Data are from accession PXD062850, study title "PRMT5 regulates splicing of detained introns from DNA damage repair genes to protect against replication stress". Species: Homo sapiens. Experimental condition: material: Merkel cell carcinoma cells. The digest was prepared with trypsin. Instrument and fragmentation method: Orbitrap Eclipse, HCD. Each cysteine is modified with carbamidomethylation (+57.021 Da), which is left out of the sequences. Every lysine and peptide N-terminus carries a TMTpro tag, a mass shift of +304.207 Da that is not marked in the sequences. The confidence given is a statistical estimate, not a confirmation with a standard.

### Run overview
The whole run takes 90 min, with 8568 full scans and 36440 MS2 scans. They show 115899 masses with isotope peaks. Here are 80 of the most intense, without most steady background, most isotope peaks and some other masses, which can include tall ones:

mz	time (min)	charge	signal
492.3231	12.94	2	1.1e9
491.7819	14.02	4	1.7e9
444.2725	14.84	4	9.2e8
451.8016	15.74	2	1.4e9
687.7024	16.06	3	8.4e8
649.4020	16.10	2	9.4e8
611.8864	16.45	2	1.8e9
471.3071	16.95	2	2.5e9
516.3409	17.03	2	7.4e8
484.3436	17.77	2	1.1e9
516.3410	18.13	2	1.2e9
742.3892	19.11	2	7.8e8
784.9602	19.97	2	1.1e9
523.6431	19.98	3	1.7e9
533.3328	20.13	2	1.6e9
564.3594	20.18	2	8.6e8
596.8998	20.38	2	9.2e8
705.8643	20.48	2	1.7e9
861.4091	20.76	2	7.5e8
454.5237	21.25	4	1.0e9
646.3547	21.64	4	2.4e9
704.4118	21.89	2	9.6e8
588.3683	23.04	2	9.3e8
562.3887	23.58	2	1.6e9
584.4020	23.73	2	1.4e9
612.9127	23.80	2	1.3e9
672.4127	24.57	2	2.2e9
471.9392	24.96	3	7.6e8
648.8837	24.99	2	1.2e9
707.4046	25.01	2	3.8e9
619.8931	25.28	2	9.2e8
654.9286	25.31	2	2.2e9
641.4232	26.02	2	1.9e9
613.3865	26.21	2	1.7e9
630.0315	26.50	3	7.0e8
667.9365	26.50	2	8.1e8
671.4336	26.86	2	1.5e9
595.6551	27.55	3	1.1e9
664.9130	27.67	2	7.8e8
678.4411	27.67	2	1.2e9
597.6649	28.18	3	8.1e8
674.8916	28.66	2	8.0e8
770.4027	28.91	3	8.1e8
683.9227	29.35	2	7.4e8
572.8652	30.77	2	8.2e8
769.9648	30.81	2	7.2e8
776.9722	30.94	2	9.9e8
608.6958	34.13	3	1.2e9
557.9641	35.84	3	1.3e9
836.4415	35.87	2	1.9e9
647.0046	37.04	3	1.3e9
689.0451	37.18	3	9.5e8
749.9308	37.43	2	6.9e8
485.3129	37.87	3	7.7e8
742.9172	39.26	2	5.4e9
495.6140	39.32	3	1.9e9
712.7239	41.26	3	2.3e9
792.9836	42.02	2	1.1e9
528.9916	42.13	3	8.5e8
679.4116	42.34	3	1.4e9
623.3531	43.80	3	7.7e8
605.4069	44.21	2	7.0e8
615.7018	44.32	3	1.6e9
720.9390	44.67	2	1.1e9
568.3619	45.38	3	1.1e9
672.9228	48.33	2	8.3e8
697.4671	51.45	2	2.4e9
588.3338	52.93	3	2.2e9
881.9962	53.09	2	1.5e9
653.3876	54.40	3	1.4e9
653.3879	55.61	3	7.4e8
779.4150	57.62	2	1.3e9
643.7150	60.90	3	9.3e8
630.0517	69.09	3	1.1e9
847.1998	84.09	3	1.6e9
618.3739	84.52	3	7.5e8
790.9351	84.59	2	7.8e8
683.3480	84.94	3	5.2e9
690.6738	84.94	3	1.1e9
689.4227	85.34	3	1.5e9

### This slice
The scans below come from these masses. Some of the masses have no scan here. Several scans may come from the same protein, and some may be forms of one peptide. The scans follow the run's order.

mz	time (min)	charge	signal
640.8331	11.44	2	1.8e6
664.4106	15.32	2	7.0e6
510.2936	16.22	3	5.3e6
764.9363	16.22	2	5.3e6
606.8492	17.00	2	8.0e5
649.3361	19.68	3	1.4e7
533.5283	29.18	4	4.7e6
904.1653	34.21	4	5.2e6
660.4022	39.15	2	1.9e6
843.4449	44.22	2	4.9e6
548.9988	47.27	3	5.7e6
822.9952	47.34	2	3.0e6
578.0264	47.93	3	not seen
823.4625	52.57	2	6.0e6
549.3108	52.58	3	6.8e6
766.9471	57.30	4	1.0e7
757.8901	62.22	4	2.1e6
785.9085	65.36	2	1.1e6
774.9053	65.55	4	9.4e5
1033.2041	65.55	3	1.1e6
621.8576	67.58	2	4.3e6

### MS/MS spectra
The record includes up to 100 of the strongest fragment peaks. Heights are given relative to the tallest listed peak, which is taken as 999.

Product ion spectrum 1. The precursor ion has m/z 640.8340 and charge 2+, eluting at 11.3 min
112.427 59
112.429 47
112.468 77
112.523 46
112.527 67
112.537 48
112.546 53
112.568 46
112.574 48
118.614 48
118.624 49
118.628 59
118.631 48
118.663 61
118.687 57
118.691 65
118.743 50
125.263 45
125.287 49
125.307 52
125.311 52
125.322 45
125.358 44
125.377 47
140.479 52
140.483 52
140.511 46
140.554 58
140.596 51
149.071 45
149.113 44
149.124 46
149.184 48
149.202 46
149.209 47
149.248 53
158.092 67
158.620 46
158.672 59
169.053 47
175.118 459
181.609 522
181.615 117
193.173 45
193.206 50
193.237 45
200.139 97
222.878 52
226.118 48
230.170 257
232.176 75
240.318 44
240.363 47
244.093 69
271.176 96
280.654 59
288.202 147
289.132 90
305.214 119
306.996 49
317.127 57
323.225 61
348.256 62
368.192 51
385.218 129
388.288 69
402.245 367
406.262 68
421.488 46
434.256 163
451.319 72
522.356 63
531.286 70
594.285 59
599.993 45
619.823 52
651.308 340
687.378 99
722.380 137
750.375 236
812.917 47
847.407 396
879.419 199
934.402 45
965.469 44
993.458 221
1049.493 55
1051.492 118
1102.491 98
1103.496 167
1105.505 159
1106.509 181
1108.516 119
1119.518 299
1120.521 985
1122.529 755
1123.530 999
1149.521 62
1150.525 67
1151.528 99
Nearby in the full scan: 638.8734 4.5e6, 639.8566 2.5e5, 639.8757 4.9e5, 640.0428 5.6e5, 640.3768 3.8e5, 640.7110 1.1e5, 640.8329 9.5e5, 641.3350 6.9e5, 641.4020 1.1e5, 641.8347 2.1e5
Explained peaks: 175.118 -> y1 | 288.202 -> y2 | 402.245 -> y3 | 531.286 -> y4 | 687.378 -> y6 | 847.407 -> y7 | 434.256 -> b1 | 594.285 -> b2 | 651.308 -> b3 | 750.375 -> b4 | 879.419 -> b5 | 993.458 -> b6 | 158.092 -> y1-NH3 | 271.176 -> y2-NH3 | 385.218 -> y3-NH3 | 406.262 -> a1 | 722.380 -> a4 | 965.469 -> a6 | 317.127 -> int. CGV | 305.214 -> cleaved tag
Peptide: ECGVENIR
Conf.: firm, 99%
Protein: Ferrochelatase, mitochondrial (FECH, P22830)

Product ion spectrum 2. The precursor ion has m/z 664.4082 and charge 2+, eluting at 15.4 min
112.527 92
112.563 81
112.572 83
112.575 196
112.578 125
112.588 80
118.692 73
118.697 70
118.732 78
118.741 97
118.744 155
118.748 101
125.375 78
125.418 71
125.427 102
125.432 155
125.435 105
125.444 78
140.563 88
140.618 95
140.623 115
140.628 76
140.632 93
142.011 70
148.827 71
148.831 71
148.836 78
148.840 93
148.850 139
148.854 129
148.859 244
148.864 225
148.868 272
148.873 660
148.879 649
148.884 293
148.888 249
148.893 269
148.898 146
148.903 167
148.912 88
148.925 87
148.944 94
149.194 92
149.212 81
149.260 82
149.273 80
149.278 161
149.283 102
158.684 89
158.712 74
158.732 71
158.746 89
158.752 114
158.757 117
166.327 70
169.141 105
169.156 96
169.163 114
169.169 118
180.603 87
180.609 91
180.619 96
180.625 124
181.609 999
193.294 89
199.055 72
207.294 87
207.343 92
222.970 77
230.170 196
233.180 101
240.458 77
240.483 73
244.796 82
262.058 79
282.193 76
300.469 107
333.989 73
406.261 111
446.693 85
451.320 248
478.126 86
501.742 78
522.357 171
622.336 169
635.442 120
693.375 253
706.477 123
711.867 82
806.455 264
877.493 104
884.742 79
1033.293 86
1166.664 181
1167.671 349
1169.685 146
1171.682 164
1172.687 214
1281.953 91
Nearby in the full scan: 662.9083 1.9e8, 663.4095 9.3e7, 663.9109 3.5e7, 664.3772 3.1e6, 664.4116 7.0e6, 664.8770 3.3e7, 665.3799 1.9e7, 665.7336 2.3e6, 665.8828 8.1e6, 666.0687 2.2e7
Explained peaks: 451.320 -> y1 | 522.357 -> y2 | 635.442 -> y3 | 706.477 -> y4 | 406.261 -> b1 | 622.336 -> b3 | 693.375 -> b4 | 806.455 -> b5 | 877.493 -> b6
Peptide: TSEALAK
Conf.: good, 90%
Protein: Copper-transporting ATPase 1 (ATP7A, Q04656) (or a close relative)

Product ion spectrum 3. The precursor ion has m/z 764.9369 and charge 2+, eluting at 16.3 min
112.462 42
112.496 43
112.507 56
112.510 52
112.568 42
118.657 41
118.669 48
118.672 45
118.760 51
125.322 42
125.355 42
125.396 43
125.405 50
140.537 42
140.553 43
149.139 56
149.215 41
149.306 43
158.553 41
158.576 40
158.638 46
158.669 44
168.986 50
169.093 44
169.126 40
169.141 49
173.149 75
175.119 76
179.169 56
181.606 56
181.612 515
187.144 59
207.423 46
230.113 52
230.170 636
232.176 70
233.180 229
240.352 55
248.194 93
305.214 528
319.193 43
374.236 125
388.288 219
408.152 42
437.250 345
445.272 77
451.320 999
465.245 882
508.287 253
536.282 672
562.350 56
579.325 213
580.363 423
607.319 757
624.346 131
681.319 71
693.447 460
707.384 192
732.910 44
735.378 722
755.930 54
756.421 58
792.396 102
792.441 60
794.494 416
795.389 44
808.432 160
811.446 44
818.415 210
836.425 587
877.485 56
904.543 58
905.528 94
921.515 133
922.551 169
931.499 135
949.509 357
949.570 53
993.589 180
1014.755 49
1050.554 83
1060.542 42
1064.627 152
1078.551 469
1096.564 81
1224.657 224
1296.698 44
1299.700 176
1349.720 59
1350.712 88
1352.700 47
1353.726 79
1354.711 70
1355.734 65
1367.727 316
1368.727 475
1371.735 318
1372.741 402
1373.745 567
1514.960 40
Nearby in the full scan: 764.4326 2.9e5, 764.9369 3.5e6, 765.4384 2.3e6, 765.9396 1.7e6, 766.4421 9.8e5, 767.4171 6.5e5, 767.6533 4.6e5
Explained peaks: 451.320 -> y1 | 580.363 -> y2 | 693.447 -> y3 | 794.494 -> y4 | 922.551 -> y5 | 993.589 -> y6 | 1064.627 -> y7 | 465.245 -> b1 | 536.282 -> b2 | 607.319 -> b3 | 735.378 -> b4 | 836.425 -> b5 | 949.509 -> b6 | 1078.551 -> b7 | 562.350 -> y2-H2O | 904.543 -> y5-H2O | 905.528 -> y5-NH3 | 818.415 -> b5-H2O | 931.499 -> b6-H2O | 1060.542 -> b7-H2O | 437.250 -> a1 | 508.287 -> a2 | 579.325 -> a3 | 707.384 -> a4 | 808.432 -> a5 | 921.515 -> a6 | 1050.554 -> a7 | 755.930 -> p-H2O++ | 756.421 -> p-NH3++ | 230.113 -> int. QT | 305.214 -> cleaved tag
Peptide: CAAQTLEK
Conf.: firm, 99%
Protein: Zinc finger CCCH domain-containing protein 11A (ZC3H11A, O75152)

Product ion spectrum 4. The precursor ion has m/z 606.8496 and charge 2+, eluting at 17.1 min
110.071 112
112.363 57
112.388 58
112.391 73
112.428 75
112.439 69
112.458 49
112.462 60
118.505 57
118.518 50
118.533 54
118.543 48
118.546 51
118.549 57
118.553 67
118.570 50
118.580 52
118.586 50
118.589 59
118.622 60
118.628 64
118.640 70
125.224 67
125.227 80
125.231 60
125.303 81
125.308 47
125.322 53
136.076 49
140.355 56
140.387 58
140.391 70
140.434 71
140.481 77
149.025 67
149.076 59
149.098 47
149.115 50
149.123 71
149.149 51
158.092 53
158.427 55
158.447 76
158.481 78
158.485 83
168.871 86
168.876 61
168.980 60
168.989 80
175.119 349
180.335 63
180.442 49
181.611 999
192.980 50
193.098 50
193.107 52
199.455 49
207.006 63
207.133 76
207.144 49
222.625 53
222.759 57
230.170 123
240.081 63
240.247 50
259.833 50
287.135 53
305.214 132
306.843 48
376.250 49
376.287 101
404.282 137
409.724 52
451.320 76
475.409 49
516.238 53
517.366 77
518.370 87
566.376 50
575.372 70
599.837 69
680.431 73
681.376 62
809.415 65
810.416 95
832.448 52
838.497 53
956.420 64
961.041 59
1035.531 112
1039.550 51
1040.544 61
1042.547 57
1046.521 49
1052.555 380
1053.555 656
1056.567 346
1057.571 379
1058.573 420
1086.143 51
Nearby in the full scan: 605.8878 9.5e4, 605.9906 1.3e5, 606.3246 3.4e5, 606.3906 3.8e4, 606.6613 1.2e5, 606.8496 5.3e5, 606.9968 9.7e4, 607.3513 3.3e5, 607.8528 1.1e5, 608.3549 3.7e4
Explained peaks: 175.119 -> y1 | 809.415 -> y7 | 404.282 -> b1 | 517.366 -> b2 | 680.431 -> b3 | 838.497 -> b5 | 158.092 -> y1-NH3 | 287.135 -> y2-NH3 | 516.238 -> y5-NH3 | 376.287 -> a1 | 136.076 -> Y immonium | 305.214 -> cleaved tag
Peptide: VLYTGAER
Conf.: good, 90%
Protein: Microprocessor complex subunit DGCR8 (DGCR8, Q8WYQ5)

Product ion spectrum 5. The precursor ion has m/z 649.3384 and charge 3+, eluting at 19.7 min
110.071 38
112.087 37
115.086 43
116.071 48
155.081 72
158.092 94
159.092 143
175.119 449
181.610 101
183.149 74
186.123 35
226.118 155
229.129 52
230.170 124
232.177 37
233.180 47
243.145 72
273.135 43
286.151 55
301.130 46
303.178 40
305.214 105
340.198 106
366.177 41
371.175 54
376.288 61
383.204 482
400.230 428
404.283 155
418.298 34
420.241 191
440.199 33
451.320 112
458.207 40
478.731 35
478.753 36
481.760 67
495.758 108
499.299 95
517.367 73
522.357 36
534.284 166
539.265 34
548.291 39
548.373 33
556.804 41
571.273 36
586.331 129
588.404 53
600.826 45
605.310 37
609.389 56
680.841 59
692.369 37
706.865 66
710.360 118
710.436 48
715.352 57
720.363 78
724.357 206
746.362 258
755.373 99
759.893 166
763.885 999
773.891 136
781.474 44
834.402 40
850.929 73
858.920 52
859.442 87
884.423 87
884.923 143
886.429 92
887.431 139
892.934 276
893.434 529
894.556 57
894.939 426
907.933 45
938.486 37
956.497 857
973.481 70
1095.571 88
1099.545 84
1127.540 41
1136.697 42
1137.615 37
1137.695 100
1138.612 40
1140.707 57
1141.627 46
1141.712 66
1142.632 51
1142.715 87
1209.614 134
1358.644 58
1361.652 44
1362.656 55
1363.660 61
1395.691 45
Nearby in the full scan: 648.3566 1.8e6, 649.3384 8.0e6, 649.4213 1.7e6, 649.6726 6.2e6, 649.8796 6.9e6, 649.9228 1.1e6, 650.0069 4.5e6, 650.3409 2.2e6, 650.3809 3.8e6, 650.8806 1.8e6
Explained peaks: 175.119 -> y1 | 303.178 -> y3 | 400.230 -> y4 | 499.299 -> y5 | 586.331 -> y6 | 746.362 -> y7 | 859.442 -> y8 | 956.497 -> y9 | 478.753 -> y9++ | 556.804 -> y10++ | 706.865 -> y12++ | 763.885 -> y13++ | 420.241 -> b1 | 534.284 -> b2 | 720.363 -> b3 | 834.402 -> b4 | 495.758 -> b5++ | 600.826 -> b7++ | 680.841 -> b8++ | 724.357 -> b9++ | 773.891 -> b10++ | 850.929 -> b12++ | 158.092 -> y1-NH3 | 229.129 -> y2-NH3 | 286.151 -> y3-NH3 | 383.204 -> y4-NH3 | 938.486 -> y9-H2O | 1095.571 -> y10-NH3 | 548.291 -> y10-NH3++ | 1209.614 -> y11-NH3 | 605.310 -> y11-NH3++ | 1395.691 -> y12-NH3 | 755.373 -> y13-NH3++ | 973.481 -> b5-NH3 | 715.352 -> b9-H2O++ | 692.369 -> a3 | 155.081 -> int. PG | 226.118 -> int. PGA | 273.135 -> int. NW-CO | 301.130 -> int. NW | 371.175 -> int. PIC | 458.207 -> int. PICS | 571.273 -> int. NWNR | 112.087 -> R-NH3 immonium | 159.092 -> W immonium | 305.214 -> cleaved tag
Peptide: DNWNRPICSVPGAR
Conf.: firm, 99%
Protein: Serine palmitoyltransferase 2 (SPTLC2, O15270)

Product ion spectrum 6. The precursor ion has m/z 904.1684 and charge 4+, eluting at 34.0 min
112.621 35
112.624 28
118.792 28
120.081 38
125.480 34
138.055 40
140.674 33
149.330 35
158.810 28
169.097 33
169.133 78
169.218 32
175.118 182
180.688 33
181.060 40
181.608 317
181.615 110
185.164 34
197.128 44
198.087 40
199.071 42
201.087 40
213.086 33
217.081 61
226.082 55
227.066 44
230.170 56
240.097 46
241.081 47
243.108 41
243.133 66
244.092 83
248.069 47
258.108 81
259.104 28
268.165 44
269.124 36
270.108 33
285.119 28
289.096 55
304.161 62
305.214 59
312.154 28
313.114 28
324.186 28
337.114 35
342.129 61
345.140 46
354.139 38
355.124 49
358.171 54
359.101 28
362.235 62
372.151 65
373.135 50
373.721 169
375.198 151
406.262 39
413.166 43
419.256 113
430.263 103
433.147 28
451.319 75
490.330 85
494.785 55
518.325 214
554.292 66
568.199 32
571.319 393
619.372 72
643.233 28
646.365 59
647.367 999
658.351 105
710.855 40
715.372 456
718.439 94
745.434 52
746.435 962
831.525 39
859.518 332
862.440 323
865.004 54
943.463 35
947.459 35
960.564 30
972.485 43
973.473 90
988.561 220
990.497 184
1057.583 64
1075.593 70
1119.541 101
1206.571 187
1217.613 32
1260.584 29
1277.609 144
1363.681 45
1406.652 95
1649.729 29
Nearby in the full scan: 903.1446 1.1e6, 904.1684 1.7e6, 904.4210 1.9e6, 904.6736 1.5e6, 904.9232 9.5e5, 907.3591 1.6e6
Explained peaks: 175.118 -> y1 | 304.161 -> y2 | 375.198 -> y3 | 571.319 -> y5 | 658.351 -> y6 | 715.372 -> y7 | 862.440 -> y8 | 990.497 -> y9 | 1119.541 -> y10 | 1206.571 -> y11 | 1277.609 -> y12 | 1406.652 -> y13 | 1649.729 -> y15 | 362.235 -> b1 | 419.256 -> b2 | 518.325 -> b3 | 647.367 -> b4 | 746.435 -> b5 | 859.518 -> b6 | 988.561 -> b7 | 1075.593 -> b8 | 1363.681 -> b10 | 358.171 -> y3-NH3 | 554.292 -> y5-NH3 | 972.485 -> y9-H2O | 973.473 -> y9-NH3 | 1260.584 -> y12-NH3 | 1057.583 -> b8-H2O | 1217.613 -> b9-H2O | 490.330 -> a3 | 619.372 -> a4 | 718.439 -> a5 | 831.525 -> a6 | 960.564 -> a7 | 169.133 -> int. PV-CO | 197.128 -> int. PV | 199.071 -> int. ES-H2O | 201.087 -> int. EA | 217.081 -> int. ES | 240.097 -> int. QE-H2O | 243.108 -> int. NGA | 243.133 -> int. LE | 244.092 -> int. QD | 248.069 -> int. SC | 258.108 -> int. QE | 259.104 -> int. SNG | 268.165 -> int. PVA | 289.096 -> int. CQ | 345.140 -> int. SEQ | 355.124 -> int. DQE-H2O | 372.151 -> int. QDQ | 373.135 -> int. DQE | 433.147 -> int. SCQG | 120.081 -> F immonium | 305.214 -> cleaved tag
Peptide: GGVEVLESCQGSSNGAQDQEASEQFGSPVAER
Conf.: firm, 99%
Protein: RNA N(6)-adenosine-methyltransferase METTL16 (METTL16, Q86W50)

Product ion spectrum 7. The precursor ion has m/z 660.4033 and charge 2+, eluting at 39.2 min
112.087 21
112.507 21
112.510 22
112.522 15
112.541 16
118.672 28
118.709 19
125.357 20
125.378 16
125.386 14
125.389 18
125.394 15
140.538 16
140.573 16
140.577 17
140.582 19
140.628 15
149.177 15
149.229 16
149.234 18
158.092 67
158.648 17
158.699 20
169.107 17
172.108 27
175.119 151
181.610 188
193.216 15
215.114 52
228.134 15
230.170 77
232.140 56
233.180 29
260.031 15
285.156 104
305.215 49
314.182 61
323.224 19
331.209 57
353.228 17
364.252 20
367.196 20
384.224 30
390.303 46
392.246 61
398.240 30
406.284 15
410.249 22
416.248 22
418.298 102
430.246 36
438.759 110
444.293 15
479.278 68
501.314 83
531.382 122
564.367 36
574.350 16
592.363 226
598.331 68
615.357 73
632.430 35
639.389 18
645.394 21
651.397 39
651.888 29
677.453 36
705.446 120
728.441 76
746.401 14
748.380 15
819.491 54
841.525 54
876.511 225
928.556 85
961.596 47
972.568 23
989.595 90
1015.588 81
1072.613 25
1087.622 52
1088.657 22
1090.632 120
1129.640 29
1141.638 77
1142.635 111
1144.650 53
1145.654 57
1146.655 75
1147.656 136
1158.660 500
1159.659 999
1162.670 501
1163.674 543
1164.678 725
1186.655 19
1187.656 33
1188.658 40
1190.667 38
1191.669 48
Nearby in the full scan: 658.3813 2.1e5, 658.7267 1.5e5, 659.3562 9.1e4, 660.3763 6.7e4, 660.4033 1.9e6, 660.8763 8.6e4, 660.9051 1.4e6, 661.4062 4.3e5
Explained peaks: 175.119 -> y1 | 232.140 -> y2 | 331.209 -> y3 | 444.293 -> y4 | 501.314 -> y5 | 615.357 -> y6 | 728.441 -> y7 | 841.525 -> y8 | 928.556 -> y9 | 392.246 -> b1 | 479.278 -> b2 | 592.363 -> b3 | 705.446 -> b4 | 819.491 -> b5 | 876.511 -> b6 | 989.595 -> b7 | 1088.657 -> b8 | 158.092 -> y1-NH3 | 215.114 -> y2-NH3 | 314.182 -> y3-NH3 | 598.331 -> y6-NH3 | 574.350 -> b3-H2O | 972.568 -> b7-NH3 | 364.252 -> a1 | 564.367 -> a3 | 677.453 -> a4 | 961.596 -> a7 | 651.397 -> p-H2O++ | 651.888 -> p-NH3++ | 285.156 -> int. ING | 384.224 -> int. NGLV | 398.240 -> int. LING | 112.087 -> R-NH3 immonium | 305.215 -> cleaved tag
Peptide: SSLINGLVGR
Conf.: firm, 99%
Protein: Guanine nucleotide-binding protein-like 1 (GNL1, P36915)

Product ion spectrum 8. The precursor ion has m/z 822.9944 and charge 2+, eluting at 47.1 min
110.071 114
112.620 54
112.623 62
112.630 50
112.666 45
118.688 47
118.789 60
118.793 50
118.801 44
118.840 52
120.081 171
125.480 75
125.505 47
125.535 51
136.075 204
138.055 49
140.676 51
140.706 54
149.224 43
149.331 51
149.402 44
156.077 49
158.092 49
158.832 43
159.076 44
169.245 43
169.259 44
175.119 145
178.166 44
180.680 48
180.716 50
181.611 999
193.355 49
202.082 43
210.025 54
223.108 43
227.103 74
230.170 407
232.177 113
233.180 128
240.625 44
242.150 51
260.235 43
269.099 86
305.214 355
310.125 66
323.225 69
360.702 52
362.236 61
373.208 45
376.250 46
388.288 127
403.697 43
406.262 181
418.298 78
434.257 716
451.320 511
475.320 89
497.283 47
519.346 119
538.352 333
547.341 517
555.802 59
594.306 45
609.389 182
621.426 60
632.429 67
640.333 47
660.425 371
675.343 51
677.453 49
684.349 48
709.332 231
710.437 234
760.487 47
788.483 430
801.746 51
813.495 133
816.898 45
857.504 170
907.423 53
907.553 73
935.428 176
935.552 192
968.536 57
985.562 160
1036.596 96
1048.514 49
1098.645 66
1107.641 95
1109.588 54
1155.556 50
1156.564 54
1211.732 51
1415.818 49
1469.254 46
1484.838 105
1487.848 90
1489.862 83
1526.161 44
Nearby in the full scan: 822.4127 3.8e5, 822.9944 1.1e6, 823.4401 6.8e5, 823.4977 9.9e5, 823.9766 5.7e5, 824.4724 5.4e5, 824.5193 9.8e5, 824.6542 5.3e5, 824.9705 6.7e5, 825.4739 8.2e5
Explained peaks: 451.320 -> y1 | 538.352 -> y2 | 609.389 -> y3 | 710.437 -> y4 | 857.504 -> y5 | 985.562 -> y6 | 1098.645 -> y7 | 1211.732 -> y8 | 434.257 -> b1 | 547.341 -> b2 | 660.425 -> b3 | 788.483 -> b4 | 935.552 -> b5 | 1036.596 -> b6 | 1107.641 -> b7 | 968.536 -> y6-NH3 | 406.262 -> a1 | 519.346 -> a2 | 632.429 -> a3 | 760.487 -> a4 | 907.553 -> a5 | 159.076 -> int. AS | 242.150 -> int. LQ | 120.081 -> F immonium | 305.214 -> cleaved tag
Peptide: ELLQFTASK
Conf.: firm, 99%
Protein: Probable ATP-dependent RNA helicase DHX34 (DHX34, Q14147)

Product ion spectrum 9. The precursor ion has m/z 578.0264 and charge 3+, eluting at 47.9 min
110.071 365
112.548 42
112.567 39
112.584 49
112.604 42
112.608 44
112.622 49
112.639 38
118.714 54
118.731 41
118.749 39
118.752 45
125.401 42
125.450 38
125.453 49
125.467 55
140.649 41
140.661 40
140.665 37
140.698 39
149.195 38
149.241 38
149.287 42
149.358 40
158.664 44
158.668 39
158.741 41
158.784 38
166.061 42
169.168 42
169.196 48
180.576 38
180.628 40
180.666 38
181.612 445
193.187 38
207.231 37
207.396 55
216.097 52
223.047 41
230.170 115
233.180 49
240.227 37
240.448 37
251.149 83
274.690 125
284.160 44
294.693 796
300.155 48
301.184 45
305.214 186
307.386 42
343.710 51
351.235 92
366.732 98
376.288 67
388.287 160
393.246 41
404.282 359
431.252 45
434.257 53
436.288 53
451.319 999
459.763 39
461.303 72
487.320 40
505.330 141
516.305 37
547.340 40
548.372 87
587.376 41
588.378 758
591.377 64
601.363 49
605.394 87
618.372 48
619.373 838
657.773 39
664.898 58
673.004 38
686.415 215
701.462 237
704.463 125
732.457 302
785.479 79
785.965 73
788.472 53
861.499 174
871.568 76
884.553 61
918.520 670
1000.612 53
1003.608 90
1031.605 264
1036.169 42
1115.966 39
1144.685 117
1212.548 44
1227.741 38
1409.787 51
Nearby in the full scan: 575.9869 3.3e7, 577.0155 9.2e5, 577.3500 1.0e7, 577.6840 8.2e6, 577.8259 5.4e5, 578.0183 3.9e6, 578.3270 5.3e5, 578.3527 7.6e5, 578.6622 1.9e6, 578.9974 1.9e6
Explained peaks: 451.319 -> y1 | 588.378 -> y2 | 294.693 -> y2++ | 701.462 -> y3 | 351.235 -> y3++ | 871.568 -> y5 | 436.288 -> y5++ | 1000.612 -> y6 | 1227.741 -> y8 | 664.898 -> y9++ | 404.282 -> b1 | 505.330 -> b2 | 619.373 -> b3 | 732.457 -> b4 | 861.499 -> b5 | 918.520 -> b6 | 1031.605 -> b7 | 1144.685 -> b8 | 487.320 -> b2-H2O | 601.363 -> b3-H2O | 376.288 -> a1 | 591.377 -> a3 | 704.463 -> a4 | 1003.608 -> a7 | 216.097 -> int. TN | 251.149 -> int. LH | 300.155 -> int. IEG | 110.071 -> H immonium | 305.214 -> cleaved tag
Peptide: VTNIEGLLHK
Conf.: firm, 99%
Protein: Copper-transporting ATPase 1 (ATP7A, Q04656)

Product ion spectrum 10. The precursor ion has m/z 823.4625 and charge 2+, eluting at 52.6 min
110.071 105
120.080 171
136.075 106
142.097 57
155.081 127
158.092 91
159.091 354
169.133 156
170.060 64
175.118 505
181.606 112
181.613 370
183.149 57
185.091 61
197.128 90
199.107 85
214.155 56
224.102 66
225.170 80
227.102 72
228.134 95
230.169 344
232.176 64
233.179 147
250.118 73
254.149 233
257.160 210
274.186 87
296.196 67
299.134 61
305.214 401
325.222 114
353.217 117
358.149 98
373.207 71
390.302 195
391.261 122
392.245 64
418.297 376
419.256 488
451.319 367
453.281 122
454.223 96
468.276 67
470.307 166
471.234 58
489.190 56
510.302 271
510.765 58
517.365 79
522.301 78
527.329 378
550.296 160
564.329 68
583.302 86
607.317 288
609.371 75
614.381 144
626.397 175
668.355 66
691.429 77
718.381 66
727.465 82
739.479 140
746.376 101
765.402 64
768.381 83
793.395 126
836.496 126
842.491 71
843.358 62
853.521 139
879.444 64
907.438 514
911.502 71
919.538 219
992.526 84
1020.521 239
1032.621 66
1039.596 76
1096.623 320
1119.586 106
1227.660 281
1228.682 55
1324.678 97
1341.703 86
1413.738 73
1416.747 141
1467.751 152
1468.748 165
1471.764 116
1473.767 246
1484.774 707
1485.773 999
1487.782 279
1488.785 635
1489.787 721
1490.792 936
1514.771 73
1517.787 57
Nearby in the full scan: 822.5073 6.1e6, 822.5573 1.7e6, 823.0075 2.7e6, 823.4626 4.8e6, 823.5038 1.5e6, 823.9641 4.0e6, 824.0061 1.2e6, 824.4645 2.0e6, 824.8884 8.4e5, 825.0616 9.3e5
Explained peaks: 175.118 -> y1 | 274.186 -> y2 | 470.307 -> y4 | 527.329 -> y5 | 626.397 -> y6 | 739.479 -> y7 | 853.521 -> y8 | 1039.596 -> y9 | 1096.623 -> y10 | 1227.660 -> y11 | 419.256 -> b1 | 550.296 -> b2 | 607.317 -> b3 | 793.395 -> b4 | 907.438 -> b5 | 1020.521 -> b6 | 1119.586 -> b7 | 158.092 -> y1-NH3 | 257.160 -> y2-NH3 | 453.281 -> y4-NH3 | 510.302 -> y5-NH3 | 609.371 -> y6-NH3 | 836.496 -> y8-NH3 | 391.261 -> a1 | 522.301 -> a2 | 765.402 -> a4 | 879.444 -> a5 | 992.526 -> a6 | 254.149 -> int. VGP | 296.196 -> int. PVV | 353.217 -> int. VGPV | 358.149 -> int. GWN | 471.234 -> int. GWNL | 489.190 -> int. MGWN | 159.091 -> W immonium | 305.214 -> cleaved tag
Peptide: NMGWNLVGPVVR
Conf.: firm, 99%
Protein: Glomulin (GLMN, Q92990)

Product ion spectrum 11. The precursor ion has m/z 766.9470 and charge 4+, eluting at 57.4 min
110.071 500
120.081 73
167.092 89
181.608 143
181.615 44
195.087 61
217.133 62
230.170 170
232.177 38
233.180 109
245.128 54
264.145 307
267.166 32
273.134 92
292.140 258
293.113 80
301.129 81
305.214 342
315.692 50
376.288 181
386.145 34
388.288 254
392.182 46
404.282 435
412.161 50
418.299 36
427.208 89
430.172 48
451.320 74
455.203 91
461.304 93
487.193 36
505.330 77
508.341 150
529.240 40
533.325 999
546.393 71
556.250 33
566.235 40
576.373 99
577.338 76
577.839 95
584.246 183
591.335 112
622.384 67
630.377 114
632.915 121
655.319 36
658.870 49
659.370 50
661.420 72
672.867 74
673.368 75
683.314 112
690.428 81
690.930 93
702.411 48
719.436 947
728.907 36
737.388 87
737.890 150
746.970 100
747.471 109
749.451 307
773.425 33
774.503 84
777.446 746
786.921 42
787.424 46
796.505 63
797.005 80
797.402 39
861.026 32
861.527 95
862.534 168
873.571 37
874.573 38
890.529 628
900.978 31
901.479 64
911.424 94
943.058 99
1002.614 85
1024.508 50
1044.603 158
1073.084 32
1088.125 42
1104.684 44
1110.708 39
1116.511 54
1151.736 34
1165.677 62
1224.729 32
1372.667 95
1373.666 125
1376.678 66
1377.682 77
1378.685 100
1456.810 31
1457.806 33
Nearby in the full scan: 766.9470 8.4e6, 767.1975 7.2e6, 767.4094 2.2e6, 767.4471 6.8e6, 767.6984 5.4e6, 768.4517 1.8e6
Explained peaks: 451.320 -> y1 | 508.341 -> y2 | 622.384 -> y3 | 719.436 -> y4 | 1151.736 -> y5 | 576.373 -> y5++ | 632.915 -> y6++ | 690.428 -> y7++ | 746.970 -> y8++ | 796.505 -> y9++ | 861.026 -> y10++ | 1088.125 -> y14++ | 404.282 -> b1 | 533.325 -> b2 | 630.377 -> b3 | 777.446 -> b4 | 890.529 -> b5 | 1044.603 -> b7 | 591.335 -> b8++ | 672.867 -> b9++ | 737.388 -> b10++ | 786.921 -> b11++ | 900.978 -> b13++ | 702.411 -> y4-NH3 | 376.288 -> a1 | 505.330 -> a2 | 749.451 -> a4 | 862.534 -> a5 | 167.092 -> int. GH-CO | 195.087 -> int. GH | 217.133 -> int. PF-CO | 245.128 -> int. PF | 273.134 -> int. HY-CO | 292.140 -> int. PGH | 293.113 -> int. YE | 301.129 -> int. HY | 392.182 -> int. YEV | 412.161 -> int. HYE-H2O | 430.172 -> int. HYE | 455.203 -> int. PGHY | 487.193 -> int. GHYE | 529.240 -> int. HYEV | 546.393 -> int. LK | 584.246 -> int. PGHYE | 661.420 -> int. DLK | 683.314 -> int. PGHYEV | 774.503 -> int. LDLK | 110.071 -> H immonium | 120.081 -> F immonium | 305.214 -> cleaved tag | 673.368 -> b9++ isotope | 690.930 -> y7++ isotope | 737.890 -> b10++ isotope | 747.471 -> y8++ isotope | 787.424 -> b11++ isotope | 797.005 -> y9++ isotope | 901.479 -> b13++ isotope
Peptide: VEPFLPGHYEVLDLKPNGK
Conf.: firm, 99%
Protein: Asparagine synthetase [glutamine-hydrolyzing] (ASNS, P08243)

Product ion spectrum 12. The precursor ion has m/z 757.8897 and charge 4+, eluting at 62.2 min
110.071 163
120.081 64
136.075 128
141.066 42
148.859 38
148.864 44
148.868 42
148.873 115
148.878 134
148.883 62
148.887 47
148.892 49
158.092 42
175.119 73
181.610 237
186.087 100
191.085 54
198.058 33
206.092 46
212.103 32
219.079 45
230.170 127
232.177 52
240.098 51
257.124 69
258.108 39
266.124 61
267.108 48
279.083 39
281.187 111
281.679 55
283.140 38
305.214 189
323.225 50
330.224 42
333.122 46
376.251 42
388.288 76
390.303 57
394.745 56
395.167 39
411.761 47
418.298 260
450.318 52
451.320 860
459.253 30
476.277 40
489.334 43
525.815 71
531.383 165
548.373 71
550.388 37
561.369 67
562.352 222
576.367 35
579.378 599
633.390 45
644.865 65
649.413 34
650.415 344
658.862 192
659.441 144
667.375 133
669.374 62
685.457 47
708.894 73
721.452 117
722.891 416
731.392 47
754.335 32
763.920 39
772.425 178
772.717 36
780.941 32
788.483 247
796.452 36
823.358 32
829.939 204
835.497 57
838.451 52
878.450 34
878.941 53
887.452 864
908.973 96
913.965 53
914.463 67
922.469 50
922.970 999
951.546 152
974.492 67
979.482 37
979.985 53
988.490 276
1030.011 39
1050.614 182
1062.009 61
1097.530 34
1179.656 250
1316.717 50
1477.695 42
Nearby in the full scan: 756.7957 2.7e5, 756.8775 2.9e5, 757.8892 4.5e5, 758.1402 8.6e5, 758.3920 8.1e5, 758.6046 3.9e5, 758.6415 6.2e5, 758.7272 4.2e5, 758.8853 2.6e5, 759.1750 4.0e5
Explained peaks: 451.320 -> y1 | 579.378 -> y2 | 650.415 -> y3 | 721.452 -> y4 | 835.497 -> y5 | 418.298 -> b1 | 531.383 -> b2 | 659.441 -> b3 | 788.483 -> b4 | 951.546 -> b5 | 1050.614 -> b6 | 1179.656 -> b7 | 1316.717 -> b8 | 658.862 -> b8++ | 722.891 -> b9++ | 772.425 -> b10++ | 829.939 -> b11++ | 887.452 -> b12++ | 922.970 -> b13++ | 988.490 -> b14++ | 1062.009 -> b15++ | 1097.530 -> b16++ | 561.369 -> y2-H2O | 562.352 -> y2-NH3 | 281.679 -> y2-NH3++ | 633.390 -> y3-NH3 | 878.450 -> b12-H2O++ | 878.941 -> b12-NH3++ | 913.965 -> b13-H2O++ | 914.463 -> b13-NH3++ | 979.482 -> b14-H2O++ | 979.985 -> b14-NH3++ | 390.303 -> a1 | 158.092 -> int. AN-CO | 186.087 -> int. AN | 191.085 -> int. M[Oxidation]A-CO | 219.079 -> int. M[Oxidation]A | 240.098 -> int. QE-H2O | 257.124 -> int. ANA | 258.108 -> int. QE | 266.124 -> int. HQ | 267.108 -> int. EH | 279.083 -> int. MM[Oxidation] | 333.122 -> int. M[Oxidation]AN | 395.167 -> int. EHQ | 110.071 -> H immonium | 136.075 -> Y immonium | 305.214 -> cleaved tag
Peptide: ILQEYVEHQVDDAMM[Oxidation]ANAAQK
Conf.: good, 95%
Runners-up: ILQEYVEHQVDDAM[Oxidation]MANAAQK, speculative, 5%
The fragments leave the site open.
Protein: Asparagine synthetase [glutamine-hydrolyzing] (ASNS, P08243)

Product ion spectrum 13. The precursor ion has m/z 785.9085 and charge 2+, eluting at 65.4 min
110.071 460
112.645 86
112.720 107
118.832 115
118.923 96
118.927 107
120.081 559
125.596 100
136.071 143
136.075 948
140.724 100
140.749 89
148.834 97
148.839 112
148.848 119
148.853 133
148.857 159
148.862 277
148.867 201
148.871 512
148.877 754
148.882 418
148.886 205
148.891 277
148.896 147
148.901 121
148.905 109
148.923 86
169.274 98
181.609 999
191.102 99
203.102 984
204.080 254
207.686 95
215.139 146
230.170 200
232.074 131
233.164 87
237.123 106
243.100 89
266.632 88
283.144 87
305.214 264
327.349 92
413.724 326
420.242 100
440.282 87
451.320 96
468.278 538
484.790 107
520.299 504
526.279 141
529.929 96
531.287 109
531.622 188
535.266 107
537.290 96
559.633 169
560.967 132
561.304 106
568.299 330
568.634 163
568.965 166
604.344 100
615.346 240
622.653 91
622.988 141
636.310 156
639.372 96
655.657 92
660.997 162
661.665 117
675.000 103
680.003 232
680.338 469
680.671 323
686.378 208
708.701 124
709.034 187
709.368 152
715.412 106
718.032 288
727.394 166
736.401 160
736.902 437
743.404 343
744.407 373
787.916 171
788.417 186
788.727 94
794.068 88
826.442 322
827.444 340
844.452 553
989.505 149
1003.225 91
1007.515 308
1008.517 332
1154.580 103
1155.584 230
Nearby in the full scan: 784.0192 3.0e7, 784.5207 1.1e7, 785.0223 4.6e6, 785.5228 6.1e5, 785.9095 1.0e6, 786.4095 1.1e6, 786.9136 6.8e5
Explained peaks: 203.102 -> y2 | 468.278 -> b1 | 615.346 -> b2 | 743.404 -> b3 | 844.452 -> b4 | 1007.515 -> b5 | 1154.580 -> b6 | 826.442 -> b4-H2O | 989.505 -> b5-H2O | 440.282 -> a1 | 715.412 -> a3 | 120.081 -> F immonium | 136.075 -> Y immonium | 305.214 -> cleaved tag | 827.444 -> b4-H2O isotope | 1008.517 -> b5 isotope
Peptide: YFQTYFLTPS
Conf.: firm, 99%
Protein: Guanine nucleotide-binding protein-like 1 (GNL1, P36915)

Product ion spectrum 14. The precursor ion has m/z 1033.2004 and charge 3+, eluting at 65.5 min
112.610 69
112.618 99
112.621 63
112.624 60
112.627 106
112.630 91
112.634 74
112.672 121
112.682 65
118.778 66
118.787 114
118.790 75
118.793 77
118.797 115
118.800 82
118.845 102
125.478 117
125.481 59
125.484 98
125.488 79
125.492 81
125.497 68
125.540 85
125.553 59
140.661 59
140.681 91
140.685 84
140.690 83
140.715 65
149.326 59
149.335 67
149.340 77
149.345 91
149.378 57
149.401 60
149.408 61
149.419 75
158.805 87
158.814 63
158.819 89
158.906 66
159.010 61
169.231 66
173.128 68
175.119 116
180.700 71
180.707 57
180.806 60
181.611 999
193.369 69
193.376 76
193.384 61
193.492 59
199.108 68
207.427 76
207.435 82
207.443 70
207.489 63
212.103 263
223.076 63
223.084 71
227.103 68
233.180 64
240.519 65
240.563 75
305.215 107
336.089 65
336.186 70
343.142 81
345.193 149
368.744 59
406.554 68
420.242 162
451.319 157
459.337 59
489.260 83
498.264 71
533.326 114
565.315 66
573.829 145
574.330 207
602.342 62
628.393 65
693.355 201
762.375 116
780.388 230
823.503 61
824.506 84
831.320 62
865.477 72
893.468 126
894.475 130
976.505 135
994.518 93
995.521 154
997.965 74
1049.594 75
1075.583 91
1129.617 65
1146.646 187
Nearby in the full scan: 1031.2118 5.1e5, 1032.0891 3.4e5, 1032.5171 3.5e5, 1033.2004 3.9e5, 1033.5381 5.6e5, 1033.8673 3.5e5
Explained peaks: 451.319 -> y1 | 823.503 -> y4 | 1049.594 -> y6 | 1146.646 -> y7 | 573.829 -> y7++ | 420.242 -> b1 | 533.326 -> b2 | 693.355 -> b3 | 780.388 -> b4 | 893.468 -> b5 | 994.518 -> b6 | 1129.617 -> y7-NH3 | 565.315 -> y7-NH3++ | 762.375 -> b4-H2O | 976.505 -> b6-H2O | 1075.583 -> b7-H2O | 865.477 -> a5 | 343.142 -> int. PNM | 305.215 -> cleaved tag | 574.330 -> y7++ isotope | 824.506 -> y4 isotope | 894.475 -> b5 isotope | 995.521 -> b6 isotope
Peptide: DLCSITVSGEEIPNMPPEMQLK selected as M+1
Conf.: fair, 70%
Runners-up: DLCSITVSGEEIPN[Deamidated]MPPEMQLK, speculative, 20%
Deamidation and a 13C precursor both add about 1 Da.
Protein: Glomulin (GLMN, Q92990)

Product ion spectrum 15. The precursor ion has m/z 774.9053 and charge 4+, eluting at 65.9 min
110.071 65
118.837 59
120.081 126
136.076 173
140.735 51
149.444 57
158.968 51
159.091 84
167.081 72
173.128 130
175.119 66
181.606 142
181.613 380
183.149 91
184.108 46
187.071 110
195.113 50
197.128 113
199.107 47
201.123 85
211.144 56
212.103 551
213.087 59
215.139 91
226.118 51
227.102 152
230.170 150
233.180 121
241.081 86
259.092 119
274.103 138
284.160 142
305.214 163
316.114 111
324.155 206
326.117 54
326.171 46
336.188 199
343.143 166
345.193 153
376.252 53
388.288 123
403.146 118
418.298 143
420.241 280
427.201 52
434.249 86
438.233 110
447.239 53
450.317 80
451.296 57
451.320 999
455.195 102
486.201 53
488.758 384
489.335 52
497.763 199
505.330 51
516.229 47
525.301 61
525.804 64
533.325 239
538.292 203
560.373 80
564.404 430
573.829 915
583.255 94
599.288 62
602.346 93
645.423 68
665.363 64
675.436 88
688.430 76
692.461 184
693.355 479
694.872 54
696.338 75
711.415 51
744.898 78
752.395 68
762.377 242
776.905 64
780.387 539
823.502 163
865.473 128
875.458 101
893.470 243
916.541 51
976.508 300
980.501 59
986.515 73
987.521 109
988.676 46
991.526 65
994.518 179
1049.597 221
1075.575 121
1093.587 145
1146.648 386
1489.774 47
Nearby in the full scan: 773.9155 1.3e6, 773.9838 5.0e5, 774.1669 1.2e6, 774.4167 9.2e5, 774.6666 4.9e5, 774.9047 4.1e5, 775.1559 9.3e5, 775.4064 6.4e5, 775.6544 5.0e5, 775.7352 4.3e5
Explained peaks: 451.320 -> y1 | 564.404 -> y2 | 692.461 -> y3 | 823.502 -> y4 | 1049.597 -> y6 | 525.301 -> y6++ | 1146.648 -> y7 | 573.829 -> y7++ | 744.898 -> y10++ | 420.241 -> b1 | 533.325 -> b2 | 693.355 -> b3 | 780.387 -> b4 | 893.470 -> b5 | 994.518 -> b6 | 1093.587 -> b7 | 675.436 -> y3-NH3 | 762.377 -> b4-H2O | 875.458 -> b5-H2O | 976.508 -> b6-H2O | 1075.575 -> b7-H2O | 505.330 -> a2 | 665.363 -> a3 | 752.395 -> a4 | 865.473 -> a5 | 173.128 -> int. SI-CO | 183.149 -> int. IP-CO | 184.108 -> int. PN-CO | 187.071 -> int. GE | 195.113 -> int. PP | 197.128 -> int. IT-H2O | 199.107 -> int. PE-CO | 201.123 -> int. SI | 211.144 -> int. IP | 212.103 -> int. PN | 215.139 -> int. IT | 227.102 -> int. PE | 241.081 -> int. EE-H2O | 259.092 -> int. EE | 274.103 -> int. SGE | 316.114 -> int. GEE | 324.155 -> int. PPE | 343.143 -> int. PNM | 403.146 -> int. SGEE | 455.195 -> int. MPPE | 486.201 -> int. PEMQ | 583.255 -> int. PPEMQ | 599.288 -> int. PEMQL | 696.338 -> int. PPEMQL | 305.214 -> cleaved tag | 525.804 -> y6++ isotope
Peptide: DLCSITVSGEEIPNMPPEMQLK
Conf.: firm, 99%
Protein: Glomulin (GLMN, Q92990)

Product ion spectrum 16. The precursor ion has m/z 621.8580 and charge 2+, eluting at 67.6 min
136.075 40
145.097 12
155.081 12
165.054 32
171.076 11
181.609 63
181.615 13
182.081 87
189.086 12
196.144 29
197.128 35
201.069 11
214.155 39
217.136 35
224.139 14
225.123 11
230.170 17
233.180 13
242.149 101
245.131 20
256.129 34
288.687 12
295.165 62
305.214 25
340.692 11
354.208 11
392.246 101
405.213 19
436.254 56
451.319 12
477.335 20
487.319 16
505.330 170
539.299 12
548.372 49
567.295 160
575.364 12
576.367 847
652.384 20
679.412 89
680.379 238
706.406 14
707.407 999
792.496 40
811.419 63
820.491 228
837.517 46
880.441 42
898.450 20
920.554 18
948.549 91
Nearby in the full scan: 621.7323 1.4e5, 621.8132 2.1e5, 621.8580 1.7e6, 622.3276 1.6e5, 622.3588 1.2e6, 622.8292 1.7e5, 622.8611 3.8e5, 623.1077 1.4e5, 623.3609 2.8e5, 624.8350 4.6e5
Explained peaks: 182.081 -> y1 | 295.165 -> y2 | 392.246 -> b1 | 505.330 -> b2 | 576.367 -> b3 | 707.407 -> b4 | 820.491 -> b5 | 948.549 -> b6 | 405.213 -> y3-H2O | 487.319 -> b2-H2O | 477.335 -> a2 | 548.372 -> a3 | 679.412 -> a4 | 792.496 -> a5 | 920.554 -> a6 | 214.155 -> int. LQ-CO | 217.136 -> int. ML-CO | 242.149 -> int. LQ | 245.131 -> int. ML | 136.075 -> Y immonium | 305.214 -> cleaved tag
Peptide: SLAMLQLY
Conf.: firm, 99%
Protein: Glomulin (GLMN, Q92990)

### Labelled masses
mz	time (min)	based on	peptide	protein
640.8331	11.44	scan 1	ECGVENIR	FECH
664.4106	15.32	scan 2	TSEALAK	ATP7A (or a close relative)
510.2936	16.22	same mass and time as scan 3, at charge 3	CAAQTLEK	ZC3H11A
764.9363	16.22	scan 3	CAAQTLEK	ZC3H11A
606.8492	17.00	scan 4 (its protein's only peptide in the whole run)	VLYTGAER	DGCR8 (rests on one peptide)
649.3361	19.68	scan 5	DNWNRPICSVPGAR	SPTLC2
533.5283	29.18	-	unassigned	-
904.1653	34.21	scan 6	GGVEVLESCQGSSNGAQDQEASEQFGSPVAER	METTL16
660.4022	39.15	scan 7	SSLINGLVGR	GNL1
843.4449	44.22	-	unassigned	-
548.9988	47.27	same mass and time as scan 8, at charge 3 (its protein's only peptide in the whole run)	ELLQFTASK	DHX34 (rests on one peptide)
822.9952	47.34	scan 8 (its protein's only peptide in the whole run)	ELLQFTASK	DHX34 (rests on one peptide)
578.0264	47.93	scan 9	VTNIEGLLHK	ATP7A
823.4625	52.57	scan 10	NMGWNLVGPVVR	GLMN
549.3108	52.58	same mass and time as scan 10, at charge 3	NMGWNLVGPVVR	GLMN
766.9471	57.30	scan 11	VEPFLPGHYEVLDLKPNGK	ASNS
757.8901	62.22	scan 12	ILQEYVEHQVDDAMM[Oxidation]ANAAQK (site uncertain)	ASNS
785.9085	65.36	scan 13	YFQTYFLTPS	GNL1
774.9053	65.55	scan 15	DLCSITVSGEEIPNMPPEMQLK	GLMN
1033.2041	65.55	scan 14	DLCSITVSGEEIPNMPPEMQLK selected as M+1 (uncertain)	GLMN
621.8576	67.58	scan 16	SLAMLQLY	GLMN

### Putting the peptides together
- Scans 2 and 9: 2 peptides of Copper-transporting ATPase 1 (ATP7A, Q04656). These scans cover residues 805-811 and 1123-1132 of its 1500 residues. 1 of the peptides could also come from a close relative.
- Scans 7 and 13: 2 peptides of Guanine nucleotide-binding protein-like 1 (GNL1, P36915). These scans cover residues 374-383 and 397-406 of its 607 residues.
- Scans 10, 14, 15 and 16: 3 peptides of Glomulin (GLMN, Q92990). These scans cover residues 60-71, 384-391 and 535-556 of its 594 residues.
- Scans 11 and 12: 2 peptides of Asparagine synthetase [glutamine-hydrolyzing] (ASNS, P08243). These scans cover residues 177-195 and 484-504 of its 561 residues.